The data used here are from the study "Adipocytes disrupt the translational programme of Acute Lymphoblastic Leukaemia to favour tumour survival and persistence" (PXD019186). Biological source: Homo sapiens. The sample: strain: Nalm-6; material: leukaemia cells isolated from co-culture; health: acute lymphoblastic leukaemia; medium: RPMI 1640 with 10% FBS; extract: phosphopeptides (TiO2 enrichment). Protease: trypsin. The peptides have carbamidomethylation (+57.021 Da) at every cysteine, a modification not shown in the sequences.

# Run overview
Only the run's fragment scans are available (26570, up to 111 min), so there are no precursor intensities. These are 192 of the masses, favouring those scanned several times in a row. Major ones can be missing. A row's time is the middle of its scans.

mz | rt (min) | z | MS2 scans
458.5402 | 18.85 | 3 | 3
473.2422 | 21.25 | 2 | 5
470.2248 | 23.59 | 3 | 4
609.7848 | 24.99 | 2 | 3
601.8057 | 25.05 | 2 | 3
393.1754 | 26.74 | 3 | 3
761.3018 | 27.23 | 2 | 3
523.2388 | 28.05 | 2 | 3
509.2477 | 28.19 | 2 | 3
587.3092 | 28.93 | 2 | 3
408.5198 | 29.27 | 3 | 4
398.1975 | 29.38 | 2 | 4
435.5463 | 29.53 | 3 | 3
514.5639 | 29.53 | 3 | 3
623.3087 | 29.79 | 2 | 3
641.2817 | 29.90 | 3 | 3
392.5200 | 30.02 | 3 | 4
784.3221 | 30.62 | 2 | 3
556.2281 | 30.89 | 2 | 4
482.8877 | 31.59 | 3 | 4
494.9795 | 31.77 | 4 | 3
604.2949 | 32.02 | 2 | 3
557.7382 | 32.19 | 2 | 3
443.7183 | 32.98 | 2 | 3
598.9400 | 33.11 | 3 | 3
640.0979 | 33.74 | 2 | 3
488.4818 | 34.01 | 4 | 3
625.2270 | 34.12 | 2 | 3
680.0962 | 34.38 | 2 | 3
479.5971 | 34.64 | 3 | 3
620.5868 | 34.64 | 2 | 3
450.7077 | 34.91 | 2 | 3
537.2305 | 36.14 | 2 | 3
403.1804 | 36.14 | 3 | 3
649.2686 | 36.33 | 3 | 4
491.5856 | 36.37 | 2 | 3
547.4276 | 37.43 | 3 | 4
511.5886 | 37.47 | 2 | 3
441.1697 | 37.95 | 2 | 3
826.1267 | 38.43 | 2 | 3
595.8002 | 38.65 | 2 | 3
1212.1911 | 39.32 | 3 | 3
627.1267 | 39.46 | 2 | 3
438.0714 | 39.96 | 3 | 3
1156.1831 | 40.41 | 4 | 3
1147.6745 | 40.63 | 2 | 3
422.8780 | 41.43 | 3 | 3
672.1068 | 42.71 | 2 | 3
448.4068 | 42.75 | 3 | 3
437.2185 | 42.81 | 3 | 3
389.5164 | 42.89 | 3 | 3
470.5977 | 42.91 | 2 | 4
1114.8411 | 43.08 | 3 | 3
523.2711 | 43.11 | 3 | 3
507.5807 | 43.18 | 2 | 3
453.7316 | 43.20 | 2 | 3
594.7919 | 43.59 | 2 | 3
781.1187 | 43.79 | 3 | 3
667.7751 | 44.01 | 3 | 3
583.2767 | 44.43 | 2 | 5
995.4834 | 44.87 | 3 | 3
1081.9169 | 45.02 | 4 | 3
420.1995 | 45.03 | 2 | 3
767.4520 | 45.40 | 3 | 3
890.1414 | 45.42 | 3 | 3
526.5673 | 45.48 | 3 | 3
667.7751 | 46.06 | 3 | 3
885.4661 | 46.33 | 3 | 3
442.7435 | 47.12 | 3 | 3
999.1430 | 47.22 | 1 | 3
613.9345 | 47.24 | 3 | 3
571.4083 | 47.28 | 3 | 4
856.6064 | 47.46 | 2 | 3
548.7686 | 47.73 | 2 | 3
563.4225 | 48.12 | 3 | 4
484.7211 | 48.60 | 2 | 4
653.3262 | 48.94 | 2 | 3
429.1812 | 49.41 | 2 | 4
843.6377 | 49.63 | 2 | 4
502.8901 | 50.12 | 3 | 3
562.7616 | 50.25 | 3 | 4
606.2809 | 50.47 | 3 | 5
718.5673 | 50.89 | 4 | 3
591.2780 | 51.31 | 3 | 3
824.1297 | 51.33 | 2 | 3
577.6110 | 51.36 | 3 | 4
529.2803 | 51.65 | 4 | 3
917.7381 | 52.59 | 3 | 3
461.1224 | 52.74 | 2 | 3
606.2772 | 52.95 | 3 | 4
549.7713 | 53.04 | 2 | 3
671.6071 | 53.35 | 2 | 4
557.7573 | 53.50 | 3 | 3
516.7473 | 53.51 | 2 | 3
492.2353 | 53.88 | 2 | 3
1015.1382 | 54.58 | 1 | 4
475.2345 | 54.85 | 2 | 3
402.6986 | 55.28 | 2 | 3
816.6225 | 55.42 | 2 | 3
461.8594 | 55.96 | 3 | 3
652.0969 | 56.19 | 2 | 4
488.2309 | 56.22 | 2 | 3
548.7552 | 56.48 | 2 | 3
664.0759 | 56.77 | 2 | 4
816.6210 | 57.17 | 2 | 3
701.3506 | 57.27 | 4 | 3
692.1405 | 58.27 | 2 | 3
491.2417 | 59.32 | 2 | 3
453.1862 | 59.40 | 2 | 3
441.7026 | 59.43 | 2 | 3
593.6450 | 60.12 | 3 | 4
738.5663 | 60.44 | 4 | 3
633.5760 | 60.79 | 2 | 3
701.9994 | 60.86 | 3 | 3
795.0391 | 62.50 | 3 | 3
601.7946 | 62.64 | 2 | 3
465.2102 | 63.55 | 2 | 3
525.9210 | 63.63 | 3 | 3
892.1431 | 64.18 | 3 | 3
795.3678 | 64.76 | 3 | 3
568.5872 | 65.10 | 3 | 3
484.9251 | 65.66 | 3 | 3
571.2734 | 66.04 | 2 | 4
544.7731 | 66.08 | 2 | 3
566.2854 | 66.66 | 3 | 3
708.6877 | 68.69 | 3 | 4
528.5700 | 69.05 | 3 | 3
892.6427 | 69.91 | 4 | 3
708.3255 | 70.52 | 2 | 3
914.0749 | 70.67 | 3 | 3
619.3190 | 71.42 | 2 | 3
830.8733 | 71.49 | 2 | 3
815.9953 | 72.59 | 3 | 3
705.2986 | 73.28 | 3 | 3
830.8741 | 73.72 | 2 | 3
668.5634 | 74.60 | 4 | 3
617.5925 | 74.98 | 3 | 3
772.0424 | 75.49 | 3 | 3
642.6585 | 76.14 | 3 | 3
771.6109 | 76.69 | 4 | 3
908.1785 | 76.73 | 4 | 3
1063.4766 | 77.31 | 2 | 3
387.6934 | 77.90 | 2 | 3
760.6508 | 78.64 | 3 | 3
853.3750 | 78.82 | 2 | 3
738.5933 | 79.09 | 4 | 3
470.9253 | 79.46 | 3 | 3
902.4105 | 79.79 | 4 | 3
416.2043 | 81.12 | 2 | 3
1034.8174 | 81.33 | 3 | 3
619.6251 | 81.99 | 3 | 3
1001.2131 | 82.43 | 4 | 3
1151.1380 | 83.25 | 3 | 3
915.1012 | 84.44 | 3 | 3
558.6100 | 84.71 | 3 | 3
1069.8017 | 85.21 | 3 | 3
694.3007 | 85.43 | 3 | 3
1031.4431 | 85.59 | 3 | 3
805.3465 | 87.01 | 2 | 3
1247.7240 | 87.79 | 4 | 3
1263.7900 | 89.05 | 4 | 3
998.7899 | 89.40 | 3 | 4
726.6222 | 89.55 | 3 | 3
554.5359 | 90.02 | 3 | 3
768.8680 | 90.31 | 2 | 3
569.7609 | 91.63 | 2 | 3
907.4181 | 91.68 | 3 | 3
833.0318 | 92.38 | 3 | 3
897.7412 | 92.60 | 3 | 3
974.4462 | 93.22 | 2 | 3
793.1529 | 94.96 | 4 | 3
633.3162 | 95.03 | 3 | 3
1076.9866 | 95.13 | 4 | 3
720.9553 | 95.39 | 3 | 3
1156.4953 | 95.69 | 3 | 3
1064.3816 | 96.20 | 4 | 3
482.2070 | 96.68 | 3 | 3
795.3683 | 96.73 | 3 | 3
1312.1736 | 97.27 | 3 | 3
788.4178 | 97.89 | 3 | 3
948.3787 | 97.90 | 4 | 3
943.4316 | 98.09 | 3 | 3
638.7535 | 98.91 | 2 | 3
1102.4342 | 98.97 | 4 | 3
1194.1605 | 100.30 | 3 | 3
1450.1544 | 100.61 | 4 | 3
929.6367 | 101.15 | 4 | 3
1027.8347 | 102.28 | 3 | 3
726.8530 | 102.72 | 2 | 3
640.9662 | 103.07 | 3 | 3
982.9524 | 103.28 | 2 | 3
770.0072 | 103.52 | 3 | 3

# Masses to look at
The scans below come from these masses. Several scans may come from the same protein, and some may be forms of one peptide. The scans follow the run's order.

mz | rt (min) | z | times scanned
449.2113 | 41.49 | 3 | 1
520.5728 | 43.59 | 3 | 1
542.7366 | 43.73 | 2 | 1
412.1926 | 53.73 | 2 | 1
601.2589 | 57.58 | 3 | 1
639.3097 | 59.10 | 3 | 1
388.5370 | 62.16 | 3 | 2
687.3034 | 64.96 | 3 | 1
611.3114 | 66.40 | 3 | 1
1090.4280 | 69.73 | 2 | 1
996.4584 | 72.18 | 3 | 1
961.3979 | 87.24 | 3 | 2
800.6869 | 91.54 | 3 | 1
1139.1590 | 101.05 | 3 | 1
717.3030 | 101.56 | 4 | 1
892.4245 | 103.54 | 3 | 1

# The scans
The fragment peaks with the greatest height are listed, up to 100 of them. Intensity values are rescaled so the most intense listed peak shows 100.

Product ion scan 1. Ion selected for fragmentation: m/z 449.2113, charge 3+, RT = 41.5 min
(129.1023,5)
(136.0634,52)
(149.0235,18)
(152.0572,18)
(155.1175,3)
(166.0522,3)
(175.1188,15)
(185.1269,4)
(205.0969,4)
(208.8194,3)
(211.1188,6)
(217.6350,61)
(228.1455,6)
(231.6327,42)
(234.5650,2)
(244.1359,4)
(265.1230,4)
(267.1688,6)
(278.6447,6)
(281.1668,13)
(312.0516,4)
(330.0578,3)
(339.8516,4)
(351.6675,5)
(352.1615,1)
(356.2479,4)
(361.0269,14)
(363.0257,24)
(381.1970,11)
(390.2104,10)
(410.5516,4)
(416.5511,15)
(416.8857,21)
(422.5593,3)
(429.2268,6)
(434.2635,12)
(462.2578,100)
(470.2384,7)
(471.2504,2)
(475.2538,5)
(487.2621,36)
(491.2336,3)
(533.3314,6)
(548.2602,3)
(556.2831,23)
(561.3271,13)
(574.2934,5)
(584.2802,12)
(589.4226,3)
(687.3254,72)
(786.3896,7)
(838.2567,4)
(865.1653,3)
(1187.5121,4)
Ion assignments: 175.1188 (y1), 211.1188 (b2-NH3), 228.1455 (b2), 231.6327 (b4++), 244.1359 (y4++), 278.6447 (y5-H3PO4++), 281.1668 (b5++), 381.1970 (b7-H3PO4++), 390.2104 (y3), 416.5511 (prec-H3PO4+++), 416.8857 (prec-H3PO4+++ isotope), 434.2635 (a4), 462.2578 (b4), 470.2384 (y4-NH3), 487.2621 (y4), 533.3314 (a5), 556.2831 (y5-H3PO4), 561.3271 (b5), 687.3254 (y6-H3PO4), 786.3896 (y7-H3PO4)
Sequences that fit:
#1 ARPHVMS[Phospho]PTNR	99%
From: Arginine-glutamic acid dipeptide repeats protein (RERE, Q9P2R6)

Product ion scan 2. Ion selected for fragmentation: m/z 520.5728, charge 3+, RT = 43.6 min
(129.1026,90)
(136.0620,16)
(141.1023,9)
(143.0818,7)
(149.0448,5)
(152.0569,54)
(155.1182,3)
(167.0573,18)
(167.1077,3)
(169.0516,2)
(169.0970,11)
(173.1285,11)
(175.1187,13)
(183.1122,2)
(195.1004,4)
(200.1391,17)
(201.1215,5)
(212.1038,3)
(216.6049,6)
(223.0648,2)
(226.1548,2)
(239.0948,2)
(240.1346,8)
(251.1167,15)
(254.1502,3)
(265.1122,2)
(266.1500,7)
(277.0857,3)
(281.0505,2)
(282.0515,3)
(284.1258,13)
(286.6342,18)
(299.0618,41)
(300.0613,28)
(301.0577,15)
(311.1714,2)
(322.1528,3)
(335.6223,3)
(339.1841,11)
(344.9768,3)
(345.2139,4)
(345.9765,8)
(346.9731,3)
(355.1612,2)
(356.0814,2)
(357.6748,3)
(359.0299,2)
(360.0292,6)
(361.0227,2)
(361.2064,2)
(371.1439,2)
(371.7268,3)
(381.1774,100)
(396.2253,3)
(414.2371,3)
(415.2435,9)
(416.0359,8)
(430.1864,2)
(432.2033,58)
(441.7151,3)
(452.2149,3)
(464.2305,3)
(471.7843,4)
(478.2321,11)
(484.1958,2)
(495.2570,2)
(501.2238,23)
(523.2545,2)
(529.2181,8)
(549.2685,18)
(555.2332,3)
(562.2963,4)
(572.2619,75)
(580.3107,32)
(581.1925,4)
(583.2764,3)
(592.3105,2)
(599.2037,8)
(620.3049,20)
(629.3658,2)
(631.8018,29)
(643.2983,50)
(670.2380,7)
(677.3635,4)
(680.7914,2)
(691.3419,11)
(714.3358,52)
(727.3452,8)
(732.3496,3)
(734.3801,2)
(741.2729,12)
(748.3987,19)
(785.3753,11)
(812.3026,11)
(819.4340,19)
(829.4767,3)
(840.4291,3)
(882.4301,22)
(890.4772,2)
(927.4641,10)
Ion assignments: 141.1023 (int. PA-CO), 143.0818 (int. AA), 169.0970 (int. PA), 175.1187 (y1), 183.1122 (b2-NH3), 200.1391 (b2), 216.6049 (y3++), 226.1548 (int. KP), 240.1346 (int. PAA), 251.1167 (y4-H3PO4++), 266.1500 (int. PPA), 284.1258 (int. PAD), 286.6342 (y5-H3PO4++), 311.1714 (int. PAAA), 322.1528 (y6-H3PO4++), 335.6223 (y5++), 339.1841 (b7++), 355.1612 (int. ADPA), 357.6748 (y7-H3PO4++), 371.1439 (y6++), 381.1774 (int. PPAD), 432.2033 (y3), 441.7151 (y9-H3PO4++), 452.2149 (int. PADPA), 478.2321 (int. PPADP), 501.2238 (y4-H3PO4), 523.2545 (int. PADPAA), 549.2685 (int. PPADPA), 562.2963 (b6-H2O), 572.2619 (y5-H3PO4), 580.3107 (b6), 581.1925 (y4-H2O), 583.2764 (y12-H3PO4++), 599.2037 (y4), 631.8018 (y13-H3PO4++), 643.2983 (y6-H3PO4), 670.2380 (y5), 677.3635 (b7), 680.7914 (y13++), 714.3358 (y7-H3PO4), 741.2729 (y6), 748.3987 (b8), 785.3753 (y8-H3PO4), 812.3026 (y7), 819.4340 (b9), 882.4301 (y9-H3PO4), 890.4772 (b10)
Sequences that fit:
#1 AKPPADPAAAAS[Phospho]PCR	99%
From: Egl nine homolog 1 (EGLN1, Q9GZT9)

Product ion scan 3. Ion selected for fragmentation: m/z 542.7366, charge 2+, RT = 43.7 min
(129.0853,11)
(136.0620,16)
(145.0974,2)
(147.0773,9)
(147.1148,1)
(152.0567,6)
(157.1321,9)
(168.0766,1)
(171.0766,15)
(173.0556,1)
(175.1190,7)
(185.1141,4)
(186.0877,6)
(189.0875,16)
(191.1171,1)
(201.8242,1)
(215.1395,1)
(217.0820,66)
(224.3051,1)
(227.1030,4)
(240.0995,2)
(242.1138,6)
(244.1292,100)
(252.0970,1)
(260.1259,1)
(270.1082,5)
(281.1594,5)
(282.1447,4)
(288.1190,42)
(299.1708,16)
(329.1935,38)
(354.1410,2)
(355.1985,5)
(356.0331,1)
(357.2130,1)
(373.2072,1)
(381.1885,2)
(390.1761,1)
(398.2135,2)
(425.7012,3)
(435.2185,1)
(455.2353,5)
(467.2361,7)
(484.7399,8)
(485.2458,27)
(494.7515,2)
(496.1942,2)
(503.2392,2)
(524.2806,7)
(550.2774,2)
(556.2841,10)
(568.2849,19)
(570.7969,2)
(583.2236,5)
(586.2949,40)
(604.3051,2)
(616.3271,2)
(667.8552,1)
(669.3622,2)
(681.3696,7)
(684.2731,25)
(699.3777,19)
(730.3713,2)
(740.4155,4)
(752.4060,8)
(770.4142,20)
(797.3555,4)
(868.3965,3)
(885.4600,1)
Ion assignments: 175.1190 (y1), 189.0875 (a2), 215.1395 (int. LT), 217.0820 (b2), 260.1259 (a3), 270.1082 (b3-H2O), 288.1190 (b3), 329.1935 (y3), 373.2072 (int. ALTS), 390.1761 (y7-H2O++), 398.2135 (y4-H3PO4), 485.2458 (y5-H3PO4), 496.1942 (y4), 583.2236 (y5), 586.2949 (y6-H3PO4), 684.2731 (y6), 699.3777 (y7-H3PO4), 770.4142 (y8-H3PO4), 797.3555 (y7), 868.3965 (y8)
Sequences that fit:
#1 TDALTSS[Phospho]PGR	95%
From: DNA replication licensing factor MCM2 (MCM2, P49736)

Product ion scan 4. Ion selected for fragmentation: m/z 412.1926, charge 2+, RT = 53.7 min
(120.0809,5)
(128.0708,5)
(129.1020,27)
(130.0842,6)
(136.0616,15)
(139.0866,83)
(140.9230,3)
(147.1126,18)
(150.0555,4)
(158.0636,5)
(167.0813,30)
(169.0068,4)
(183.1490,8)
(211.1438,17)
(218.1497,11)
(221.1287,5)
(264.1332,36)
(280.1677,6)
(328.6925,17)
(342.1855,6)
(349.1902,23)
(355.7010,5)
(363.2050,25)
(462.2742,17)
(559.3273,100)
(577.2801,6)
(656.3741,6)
Ion assignments: 129.1020 (y1-H2O), 130.0842 (y1-NH3), 147.1126 (y1), 167.0813 (b2-H3PO4), 183.1490 (int. PL-CO), 211.1438 (int. PL), 218.1497 (y2), 264.1332 (b3-H3PO4), 280.1677 (y5++), 328.6925 (y6++), 342.1855 (int. PLM), 349.1902 (y3), 363.2050 (prec-H3PO4++), 462.2742 (y4), 559.3273 (y5), 656.3741 (y6)
Sequences that fit:
#1 S[Phospho]PPLMAK	99%
From: DENN domain-containing protein 4C (DENND4C, Q5VZ89)

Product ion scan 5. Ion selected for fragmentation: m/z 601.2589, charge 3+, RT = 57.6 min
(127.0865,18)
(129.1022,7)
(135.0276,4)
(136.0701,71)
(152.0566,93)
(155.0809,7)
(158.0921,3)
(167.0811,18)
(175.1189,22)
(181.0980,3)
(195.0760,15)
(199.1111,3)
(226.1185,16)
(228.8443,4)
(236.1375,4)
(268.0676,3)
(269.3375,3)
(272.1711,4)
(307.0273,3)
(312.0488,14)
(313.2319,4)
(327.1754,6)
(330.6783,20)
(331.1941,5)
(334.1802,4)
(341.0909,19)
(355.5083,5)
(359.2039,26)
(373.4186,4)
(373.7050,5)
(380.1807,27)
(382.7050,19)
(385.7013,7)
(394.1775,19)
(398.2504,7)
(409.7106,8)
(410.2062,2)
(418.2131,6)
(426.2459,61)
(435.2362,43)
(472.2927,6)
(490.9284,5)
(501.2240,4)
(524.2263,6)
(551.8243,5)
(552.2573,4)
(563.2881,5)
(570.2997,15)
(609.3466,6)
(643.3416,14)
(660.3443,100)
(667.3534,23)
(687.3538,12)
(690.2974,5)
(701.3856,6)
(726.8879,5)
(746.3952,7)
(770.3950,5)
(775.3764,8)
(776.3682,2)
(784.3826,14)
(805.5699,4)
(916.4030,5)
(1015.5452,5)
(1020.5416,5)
Ion assignments: 158.0921 (y1-NH3), 175.1189 (y1), 327.1754 (b3-H3PO4), 330.6783 (y5++), 394.1775 (b7-H3PO4++), 418.2131 (y3-NH3), 426.2459 (b4-H3PO4), 435.2362 (y3), 524.2263 (b4), 563.2881 (y4), 660.3443 (y5), 690.2974 (b6-H3PO4), 916.4030 (b8-H3PO4)
Sequences that fit:
#1 RTS[Phospho]VPS[Phospho]PEQPQPYR	60%
#2 RT[Phospho]SVPS[Phospho]PEQPQPYR	35%
The doubt is over which residue is modified.
From: DENN domain-containing protein 1A (DENND1A, Q8TEH3)

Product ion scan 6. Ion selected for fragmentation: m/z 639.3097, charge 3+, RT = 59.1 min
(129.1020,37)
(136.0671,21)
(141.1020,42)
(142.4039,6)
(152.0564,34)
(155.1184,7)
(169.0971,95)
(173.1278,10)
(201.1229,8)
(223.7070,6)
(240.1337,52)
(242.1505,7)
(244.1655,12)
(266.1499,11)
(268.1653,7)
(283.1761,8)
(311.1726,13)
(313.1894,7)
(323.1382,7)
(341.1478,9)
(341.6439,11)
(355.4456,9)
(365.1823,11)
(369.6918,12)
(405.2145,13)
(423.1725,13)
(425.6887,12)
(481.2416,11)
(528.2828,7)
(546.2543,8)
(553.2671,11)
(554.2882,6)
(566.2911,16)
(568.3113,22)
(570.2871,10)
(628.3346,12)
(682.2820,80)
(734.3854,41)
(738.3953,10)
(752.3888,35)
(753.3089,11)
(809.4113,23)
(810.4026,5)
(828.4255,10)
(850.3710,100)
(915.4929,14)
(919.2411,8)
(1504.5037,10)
Ion assignments: 129.1020 (y1-H2O), 169.0971 (b2-H2O), 240.1337 (b3-H2O), 244.1655 (y2), 266.1499 (int. PAP), 268.1653 (int. APV), 311.1726 (int. PVN), 313.1894 (y3-H3PO4), 341.6439 (y6++), 425.6887 (y8++), 568.3113 (b6), 570.2871 (int. PVNSTA), 682.2820 (y6), 752.3888 (y8-H3PO4), 809.4113 (b9-H2O), 810.4026 (b9-NH3), 850.3710 (y8)
Sequences that fit:
#1 VSAPVNSTAPAAPAPSSS[Phospho]PK	80%
#2 VSAPVNSTAPAAPAPSS[Phospho]SPK	5%
The doubt is over which residue is modified.
From: Zinc finger protein 592 (ZNF592, Q92610)

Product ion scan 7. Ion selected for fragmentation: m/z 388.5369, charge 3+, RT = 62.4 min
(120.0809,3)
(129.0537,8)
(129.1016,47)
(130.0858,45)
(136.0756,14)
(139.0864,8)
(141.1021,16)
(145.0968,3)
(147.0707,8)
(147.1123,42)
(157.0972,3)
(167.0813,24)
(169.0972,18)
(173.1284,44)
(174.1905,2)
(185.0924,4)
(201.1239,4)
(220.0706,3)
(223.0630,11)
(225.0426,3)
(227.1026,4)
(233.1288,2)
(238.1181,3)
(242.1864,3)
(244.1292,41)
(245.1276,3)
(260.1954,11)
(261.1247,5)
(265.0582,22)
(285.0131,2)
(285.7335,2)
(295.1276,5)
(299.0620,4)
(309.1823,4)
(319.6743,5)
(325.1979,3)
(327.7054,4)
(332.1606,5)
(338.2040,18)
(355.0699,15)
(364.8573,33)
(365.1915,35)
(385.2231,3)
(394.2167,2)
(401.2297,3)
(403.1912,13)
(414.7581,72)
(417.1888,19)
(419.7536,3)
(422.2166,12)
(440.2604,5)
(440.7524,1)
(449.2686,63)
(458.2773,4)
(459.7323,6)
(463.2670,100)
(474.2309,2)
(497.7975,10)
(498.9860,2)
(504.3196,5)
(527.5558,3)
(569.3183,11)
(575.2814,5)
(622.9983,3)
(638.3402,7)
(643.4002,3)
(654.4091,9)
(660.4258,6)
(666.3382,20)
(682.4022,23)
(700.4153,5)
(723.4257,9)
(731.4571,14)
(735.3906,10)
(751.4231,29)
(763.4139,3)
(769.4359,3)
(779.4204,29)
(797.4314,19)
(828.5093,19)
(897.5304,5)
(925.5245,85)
Ion assignments: 120.0809 (immonium F), 129.1016 (y1-H2O), 130.0858 (y1-NH3), 141.1021 (a2), 147.1123 (y1), 169.0972 (b2), 238.1181 (b3-H3PO4), 242.1864 (y2-H2O), 260.1954 (y2), 325.1979 (int. PAR), 364.8573 (y9+++), 365.1915 (y9+++ isotope), 401.2297 (int. RPF), 414.7581 (y7++), 449.2686 (y8-H3PO4++), 497.7975 (y9-H3PO4++), 504.3196 (y4), 569.3183 (int. PARPF), 643.4002 (y5-NH3), 660.4258 (y5), 682.4022 (int. PARPFL), 731.4571 (y6), 828.5093 (y7), 897.5304 (y8-H3PO4)
Sequences that fit:
#1 APS[Phospho]PARPFLK	99%
From: Microtubule cross-linking factor 1 (MTCL1, Q9Y4B5)

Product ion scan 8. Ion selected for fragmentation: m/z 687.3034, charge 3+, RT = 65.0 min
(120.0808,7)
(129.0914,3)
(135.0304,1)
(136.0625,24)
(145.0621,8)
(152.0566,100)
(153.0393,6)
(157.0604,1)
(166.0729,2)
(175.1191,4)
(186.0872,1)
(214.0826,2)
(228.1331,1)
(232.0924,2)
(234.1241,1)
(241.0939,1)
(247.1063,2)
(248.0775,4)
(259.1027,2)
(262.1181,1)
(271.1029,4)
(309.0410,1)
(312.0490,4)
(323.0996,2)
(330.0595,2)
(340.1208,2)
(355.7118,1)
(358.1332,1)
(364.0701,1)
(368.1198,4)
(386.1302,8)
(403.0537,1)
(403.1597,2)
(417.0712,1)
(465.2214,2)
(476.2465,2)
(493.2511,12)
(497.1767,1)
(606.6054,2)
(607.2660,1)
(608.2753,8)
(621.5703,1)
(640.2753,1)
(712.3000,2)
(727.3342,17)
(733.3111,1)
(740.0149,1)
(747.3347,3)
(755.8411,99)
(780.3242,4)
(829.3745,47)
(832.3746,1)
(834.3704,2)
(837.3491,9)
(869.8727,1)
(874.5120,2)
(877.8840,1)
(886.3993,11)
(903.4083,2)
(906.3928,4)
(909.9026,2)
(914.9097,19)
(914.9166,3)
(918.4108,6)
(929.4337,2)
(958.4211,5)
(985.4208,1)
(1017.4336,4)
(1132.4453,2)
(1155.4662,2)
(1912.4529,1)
Ion assignments: 145.0621 (b2), 175.1191 (y1), 607.2660 (y10-H3PO4++), 608.2753 (b10++), 958.4211 (y8)
Sequences that fit:
#1 GSTHRIPWS[Phospho]LAS[Phospho]HGHTR	30%
#2 GSTHRIPWS[Phospho]LASHGHT[Phospho]R	15%
#3 GSTHRIPWSLAS[Phospho]HGHT[Phospho]R	5%
The doubt is over which residue is modified.
From: GRB2-associated-binding protein 4 (GAB4, Q2WGN9), if the peptide is right

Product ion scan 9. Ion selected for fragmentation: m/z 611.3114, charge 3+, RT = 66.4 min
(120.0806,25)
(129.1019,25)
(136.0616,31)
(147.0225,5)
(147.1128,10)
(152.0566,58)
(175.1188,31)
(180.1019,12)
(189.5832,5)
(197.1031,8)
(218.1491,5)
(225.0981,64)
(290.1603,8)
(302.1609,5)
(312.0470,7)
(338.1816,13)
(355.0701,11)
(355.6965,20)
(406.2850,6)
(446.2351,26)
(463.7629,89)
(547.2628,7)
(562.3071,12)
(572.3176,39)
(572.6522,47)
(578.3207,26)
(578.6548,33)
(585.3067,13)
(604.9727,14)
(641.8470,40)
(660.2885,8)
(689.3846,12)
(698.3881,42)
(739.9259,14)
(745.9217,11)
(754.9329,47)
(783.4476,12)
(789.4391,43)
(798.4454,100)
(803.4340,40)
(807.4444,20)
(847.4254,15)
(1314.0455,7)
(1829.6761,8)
Ion assignments: 175.1188 (y1), 197.1031 (a2), 225.0981 (b2), 338.1816 (b3), 446.2351 (y4), 463.7629 (y8++), 547.2628 (y9++), 578.3207 (prec-H3PO4+++), 578.6548 (prec-H3PO4+++ isotope), 585.3067 (y11-H3PO4++), 604.9727 (prec-H2O+++), 641.8470 (y12-H3PO4++), 698.3881 (y6-NH3), 754.9329 (y14-H3PO4++), 798.4454 (y15-H3PO4++)
Sequences that fit:
#1 HSLLLSSS[Phospho]PNRIPSSR via the M+1 peak	85%
#2 HSLLLSS[Phospho]SPNRIPSSR via the M+1 peak	5%
#3 HSLLLS[Phospho]SSPNRIPSSR via the M+1 peak	5%
The doubt is over which residue is modified.
From: Isoform 3 of PABIR family member 2 (PABIR2, Q7Z309-3) (or a close relative)

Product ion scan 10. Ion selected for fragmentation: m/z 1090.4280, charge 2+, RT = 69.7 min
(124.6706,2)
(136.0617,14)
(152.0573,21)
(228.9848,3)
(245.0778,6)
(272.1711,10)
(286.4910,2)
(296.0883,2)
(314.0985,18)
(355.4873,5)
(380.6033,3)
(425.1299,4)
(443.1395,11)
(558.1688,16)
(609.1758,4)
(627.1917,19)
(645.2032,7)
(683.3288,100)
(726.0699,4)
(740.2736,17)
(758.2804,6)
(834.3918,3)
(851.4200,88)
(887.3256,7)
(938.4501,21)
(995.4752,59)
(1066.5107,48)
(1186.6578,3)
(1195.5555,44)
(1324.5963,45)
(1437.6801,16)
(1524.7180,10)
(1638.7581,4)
Ion assignments: 245.0778 (int. ED), 272.1711 (y2), 314.0985 (b3-H3PO4), 443.1395 (b4-H3PO4), 558.1688 (b5-H3PO4), 645.2032 (b6-H3PO4), 683.3288 (y6), 758.2804 (b7-H3PO4), 834.3918 (y8-NH3), 851.4200 (y8), 887.3256 (b8-H3PO4), 938.4501 (y9), 995.4752 (y10), 1066.5107 (y11), 1195.5555 (y12), 1324.5963 (y13), 1437.6801 (y14), 1524.7180 (y15)
Sequences that fit:
#1 S[Phospho]EDEDSLEEAGSPAPGPCPR	99%
From: Kelch domain-containing protein 4 (KLHDC4, Q8TBB5)

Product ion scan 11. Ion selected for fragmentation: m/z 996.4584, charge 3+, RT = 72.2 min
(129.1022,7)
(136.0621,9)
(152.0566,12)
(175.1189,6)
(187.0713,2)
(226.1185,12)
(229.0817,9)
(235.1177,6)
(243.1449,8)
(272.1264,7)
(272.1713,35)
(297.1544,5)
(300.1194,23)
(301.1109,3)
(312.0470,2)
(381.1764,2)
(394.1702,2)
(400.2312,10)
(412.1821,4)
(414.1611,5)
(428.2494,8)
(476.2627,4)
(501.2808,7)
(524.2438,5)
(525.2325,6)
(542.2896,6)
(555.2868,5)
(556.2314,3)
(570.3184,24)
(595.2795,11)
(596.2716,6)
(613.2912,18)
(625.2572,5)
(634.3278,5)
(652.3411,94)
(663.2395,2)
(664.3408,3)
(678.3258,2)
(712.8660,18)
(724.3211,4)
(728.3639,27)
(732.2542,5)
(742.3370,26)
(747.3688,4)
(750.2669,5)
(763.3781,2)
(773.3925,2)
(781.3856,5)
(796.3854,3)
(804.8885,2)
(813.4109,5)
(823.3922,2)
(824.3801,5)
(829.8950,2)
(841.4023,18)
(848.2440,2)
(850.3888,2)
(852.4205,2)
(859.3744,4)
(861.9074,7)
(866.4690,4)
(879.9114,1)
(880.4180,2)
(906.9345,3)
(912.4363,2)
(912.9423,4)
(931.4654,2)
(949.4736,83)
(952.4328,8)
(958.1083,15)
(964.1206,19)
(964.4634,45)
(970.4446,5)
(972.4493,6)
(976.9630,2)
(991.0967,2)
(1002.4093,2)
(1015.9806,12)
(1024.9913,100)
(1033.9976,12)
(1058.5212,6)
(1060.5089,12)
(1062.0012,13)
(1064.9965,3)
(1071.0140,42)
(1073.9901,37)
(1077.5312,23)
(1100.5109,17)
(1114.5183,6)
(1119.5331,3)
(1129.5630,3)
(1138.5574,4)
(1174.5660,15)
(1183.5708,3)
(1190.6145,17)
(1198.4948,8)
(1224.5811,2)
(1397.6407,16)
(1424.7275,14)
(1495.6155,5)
Ion assignments: 175.1189 (y1), 187.0713 (int. DA), 226.1185 (int. QP), 229.0817 (b2), 235.1177 (int. PH), 243.1449 (int. NK), 272.1264 (a3), 272.1713 (y2), 297.1544 (int. QPA), 300.1194 (b3), 381.1764 (int. EPPG), 414.1611 (b4), 428.2494 (int. KAEV), 476.2627 (int. PHLQ), 524.2438 (b5-H2O), 525.2325 (b5-NH3), 555.2868 (y5), 595.2795 (b6-H2O), 596.2716 (b6-NH3), 613.2912 (b6), 634.3278 (y6-H2O), 652.3411 (y6), 664.3408 (y12++), 712.8660 (y13++), 724.3211 (b7-H2O), 742.3370 (b7), 763.3781 (y7-H2O), 781.3856 (y7), 804.8885 (y15-H3PO4++), 813.4109 (a8), 823.3922 (b8-H2O), 824.3801 (b8-NH3), 841.4023 (b8), 850.3888 (b18-H3PO4++), 852.4205 (y8), 861.9074 (y17-H3PO4++), 906.9345 (b19-H3PO4++), 912.4363 (y18-H3PO4++), 912.9423 (y18-H3PO4++ isotope), 931.4654 (y9-H2O), 949.4736 (y9), 1024.9913 (y21-H3PO4++), 1060.5089 (y10-NH3), 1073.9901 (y21++), 1077.5312 (y10), 1114.5183 (y22-H2O++), 1119.5331 (b23-H3PO4++), 1174.5660 (y24-H3PO4++), 1190.6145 (y11), 1224.5811 (b13), 1424.7275 (y13)
Sequences that fit:
#1 [Acetyl]-ADANKAEVPGATGGDS[Phospho]PHLQPAEPPGEPR	99%
From: Myelin expression factor 2 (MYEF2, Q9P2K5)

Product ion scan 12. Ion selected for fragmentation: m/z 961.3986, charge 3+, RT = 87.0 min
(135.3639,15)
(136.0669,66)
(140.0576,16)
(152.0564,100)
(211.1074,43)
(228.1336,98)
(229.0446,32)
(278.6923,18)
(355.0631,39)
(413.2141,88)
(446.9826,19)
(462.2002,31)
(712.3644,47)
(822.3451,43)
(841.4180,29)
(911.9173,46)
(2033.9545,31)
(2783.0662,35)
Ion assignments: 211.1074 (b2-NH3), 228.1336 (b2), 413.2141 (y3), 712.3644 (y6), 841.4180 (y7), 2783.0662 (y24)
Sequences that fit:
#1 VQSGM[Oxidation]GLILQGYES[Phospho]GS[Phospho]EEEGEIHEK	15%
#2 VQSGM[Oxidation]GLILQGY[Phospho]ESGS[Phospho]EEEGEIHEK	10%
#3 VQSGM[Oxidation]GLILQGY[Phospho]ES[Phospho]GSEEEGEIHEK	10%
#4 VQS[Phospho]GM[Oxidation]GLILQGYES[Phospho]GSEEEGEIHEK	10%
The doubt is over which residue is modified.
From: Serine/threonine-protein kinase PRP4 homolog (PRP4K, Q13523), if the peptide is right

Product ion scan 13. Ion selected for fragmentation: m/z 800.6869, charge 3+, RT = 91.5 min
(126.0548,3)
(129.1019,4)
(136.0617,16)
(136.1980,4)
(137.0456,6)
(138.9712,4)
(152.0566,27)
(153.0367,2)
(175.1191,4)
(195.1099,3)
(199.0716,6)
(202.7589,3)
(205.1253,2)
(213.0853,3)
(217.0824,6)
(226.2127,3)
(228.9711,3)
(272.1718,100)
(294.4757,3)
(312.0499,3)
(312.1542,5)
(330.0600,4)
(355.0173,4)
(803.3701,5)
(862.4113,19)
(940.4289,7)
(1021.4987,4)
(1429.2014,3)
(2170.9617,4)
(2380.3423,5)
Ion assignments: 175.1191 (y1), 199.0716 (b2-H2O), 213.0853 (int. DP), 217.0824 (b2), 272.1718 (y2), 312.1542 (b3-H2O), 803.3701 (y7), 940.4289 (y8)
Sequences that fit:
#1 ESLGGTETEY[Phospho]SLLHMPSTDPR	30%
#2 ESLGGTETEYS[Phospho]LLHMPSTDPR	25%
#3 ESLGGT[Phospho]ETEYSLLHMPSTDPR	15%
#4 ESLGGTET[Phospho]EYSLLHMPSTDPR	10%
The doubt is over which residue is modified.
From: Germinal center-associated signaling and motility protein (GCSAM, Q8N6F7)

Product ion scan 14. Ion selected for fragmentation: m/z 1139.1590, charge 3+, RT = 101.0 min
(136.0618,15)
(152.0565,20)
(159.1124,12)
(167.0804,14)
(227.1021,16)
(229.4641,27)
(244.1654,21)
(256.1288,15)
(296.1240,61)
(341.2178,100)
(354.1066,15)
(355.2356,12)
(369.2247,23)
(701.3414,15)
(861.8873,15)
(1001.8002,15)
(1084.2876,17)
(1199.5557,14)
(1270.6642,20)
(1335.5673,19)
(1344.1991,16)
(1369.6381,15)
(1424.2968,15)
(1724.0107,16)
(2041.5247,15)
Ion assignments: 159.1124 (a2), 244.1654 (y2), 256.1288 (b3-H3PO4), 341.2178 (y3), 354.1066 (b3), 1335.5673 (y11), 1369.6381 (y24-H3PO4++)
Sequences that fit:
#1 SVS[Phospho]PESNDSISEELNHFKPIVCS[Phospho]PCTPPK	25%
#2 SVS[Phospho]PESNDSISEELNHFKPIVCSPCT[Phospho]PPK	20%
#3 S[Phospho]VSPESNDSISEELNHFKPIVCS[Phospho]PCTPPK	5%
The doubt is over which residue is modified.
From: E3 ubiquitin-protein ligase RNF169 (RNF169, Q8NCN4), if the peptide is right

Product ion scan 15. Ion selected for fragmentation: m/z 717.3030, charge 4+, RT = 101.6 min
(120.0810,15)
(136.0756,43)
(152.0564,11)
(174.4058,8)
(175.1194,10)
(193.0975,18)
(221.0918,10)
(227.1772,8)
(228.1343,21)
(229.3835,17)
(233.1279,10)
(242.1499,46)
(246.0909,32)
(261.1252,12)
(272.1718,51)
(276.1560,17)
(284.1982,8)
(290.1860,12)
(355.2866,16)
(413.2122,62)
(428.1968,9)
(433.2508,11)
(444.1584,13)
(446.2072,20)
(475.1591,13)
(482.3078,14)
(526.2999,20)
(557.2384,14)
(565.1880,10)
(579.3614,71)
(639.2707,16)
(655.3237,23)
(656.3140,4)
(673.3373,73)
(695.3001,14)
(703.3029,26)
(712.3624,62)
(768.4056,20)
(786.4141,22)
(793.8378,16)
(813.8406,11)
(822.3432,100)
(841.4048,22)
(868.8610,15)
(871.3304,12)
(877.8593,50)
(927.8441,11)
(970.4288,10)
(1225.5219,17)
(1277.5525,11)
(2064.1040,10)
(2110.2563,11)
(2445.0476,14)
Ion assignments: 136.0756 (immonium Y), 228.1343 (b2), 246.0909 (int. GMG), 276.1560 (y2), 284.1982 (int. GLI), 413.2122 (y3), 526.2999 (y4), 655.3237 (b7-H2O), 656.3140 (b7-NH3), 673.3373 (b7), 712.3624 (y6), 768.4056 (b8-H2O), 786.4141 (b8), 841.4048 (y7), 871.3304 (y15-H3PO4++), 970.4288 (y8), 1225.5219 (y11-H3PO4)
Sequences that fit:
#1 VQSGMGLILQGYES[Phospho]GS[Phospho]EEEGEIHEK	40%
#2 VQSGMGLILQGY[Phospho]ESGS[Phospho]EEEGEIHEK	35%
#3 VQSGMGLILQGY[Phospho]ES[Phospho]GSEEEGEIHEK	15%
The doubt is over which residue is modified.
From: Serine/threonine-protein kinase PRP4 homolog (PRP4K, Q13523)

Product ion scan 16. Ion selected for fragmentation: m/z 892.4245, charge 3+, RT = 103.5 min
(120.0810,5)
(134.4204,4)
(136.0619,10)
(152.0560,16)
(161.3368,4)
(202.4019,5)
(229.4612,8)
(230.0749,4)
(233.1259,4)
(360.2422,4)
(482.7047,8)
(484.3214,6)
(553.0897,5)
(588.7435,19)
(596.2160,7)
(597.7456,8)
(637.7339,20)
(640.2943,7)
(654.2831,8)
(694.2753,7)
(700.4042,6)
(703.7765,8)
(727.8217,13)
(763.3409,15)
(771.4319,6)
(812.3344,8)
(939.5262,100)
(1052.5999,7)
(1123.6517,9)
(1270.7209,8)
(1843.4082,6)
Ion assignments: 120.0810 (immonium F), 482.7047 (b9-H3PO4++), 484.3214 (y4), 596.2160 (b10++), 597.7456 (b11-H3PO4++), 637.7339 (b11-H2O++), 654.2831 (b12-H3PO4++), 694.2753 (b12-H2O++), 700.4042 (y6), 727.8217 (b13-H3PO4++), 763.3409 (b14-H3PO4++), 771.4319 (y7), 812.3344 (b14++), 939.5262 (y9), 1052.5999 (y10), 1123.6517 (y11), 1270.7209 (y12)
Sequences that fit:
#1 RRGS[Phospho]S[Phospho]GSVDETLFALPAASEPVIR	30%
#2 RRGS[Phospho]SGS[Phospho]VDETLFALPAASEPVIR	30%
#3 RRGSS[Phospho]GS[Phospho]VDETLFALPAASEPVIR	30%
The doubt is over which residue is modified.
From: Reticulon-4 (RTN4, Q9NQC3)

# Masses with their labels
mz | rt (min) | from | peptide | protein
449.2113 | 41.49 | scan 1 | ARPHVMS[Phospho]PTNR | RERE
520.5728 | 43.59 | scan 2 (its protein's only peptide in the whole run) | AKPPADPAAAAS[Phospho]PCR | EGLN1 (rests on one peptide)
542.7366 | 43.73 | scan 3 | TDALTSS[Phospho]PGR | MCM2
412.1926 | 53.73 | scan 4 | S[Phospho]PPLMAK | DENND4C
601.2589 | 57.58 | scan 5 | RTS[Phospho]VPS[Phospho]PEQPQPYR (site uncertain) | DENND1A
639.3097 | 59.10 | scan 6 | VSAPVNSTAPAAPAPSSS[Phospho]PK (site uncertain) | ZNF592
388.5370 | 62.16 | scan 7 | APS[Phospho]PARPFLK | MTCL1
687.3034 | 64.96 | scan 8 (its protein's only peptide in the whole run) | GSTHRIPWS[Phospho]LAS[Phospho]HGHTR (only a guess) | GAB4, if the peptide is right (rests on one peptide)
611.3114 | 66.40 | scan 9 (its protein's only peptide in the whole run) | HSLLLSSS[Phospho]PNRIPSSR via the M+1 peak (site uncertain) | PABIR2 (or a close relative) (rests on one peptide)
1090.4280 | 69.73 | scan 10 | S[Phospho]EDEDSLEEAGSPAPGPCPR | KLHDC4
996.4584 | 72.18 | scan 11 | [Acetyl]-ADANKAEVPGATGGDS[Phospho]PHLQPAEPPGEPR | MYEF2
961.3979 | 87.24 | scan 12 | VQSGM[Oxidation]GLILQGYES[Phospho]GS[Phospho]EEEGEIHEK (only a guess) | PRP4K, if the peptide is right
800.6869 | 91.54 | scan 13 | ESLGGTETEY[Phospho]SLLHMPSTDPR (site uncertain) | GCSAM
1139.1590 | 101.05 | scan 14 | SVS[Phospho]PESNDSISEELNHFKPIVCS[Phospho]PCTPPK (only a guess) | RNF169, if the peptide is right
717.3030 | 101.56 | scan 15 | VQSGMGLILQGYES[Phospho]GS[Phospho]EEEGEIHEK (site uncertain) | PRP4K
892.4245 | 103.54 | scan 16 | RRGS[Phospho]S[Phospho]GSVDETLFALPAASEPVIR (site uncertain) | RTN4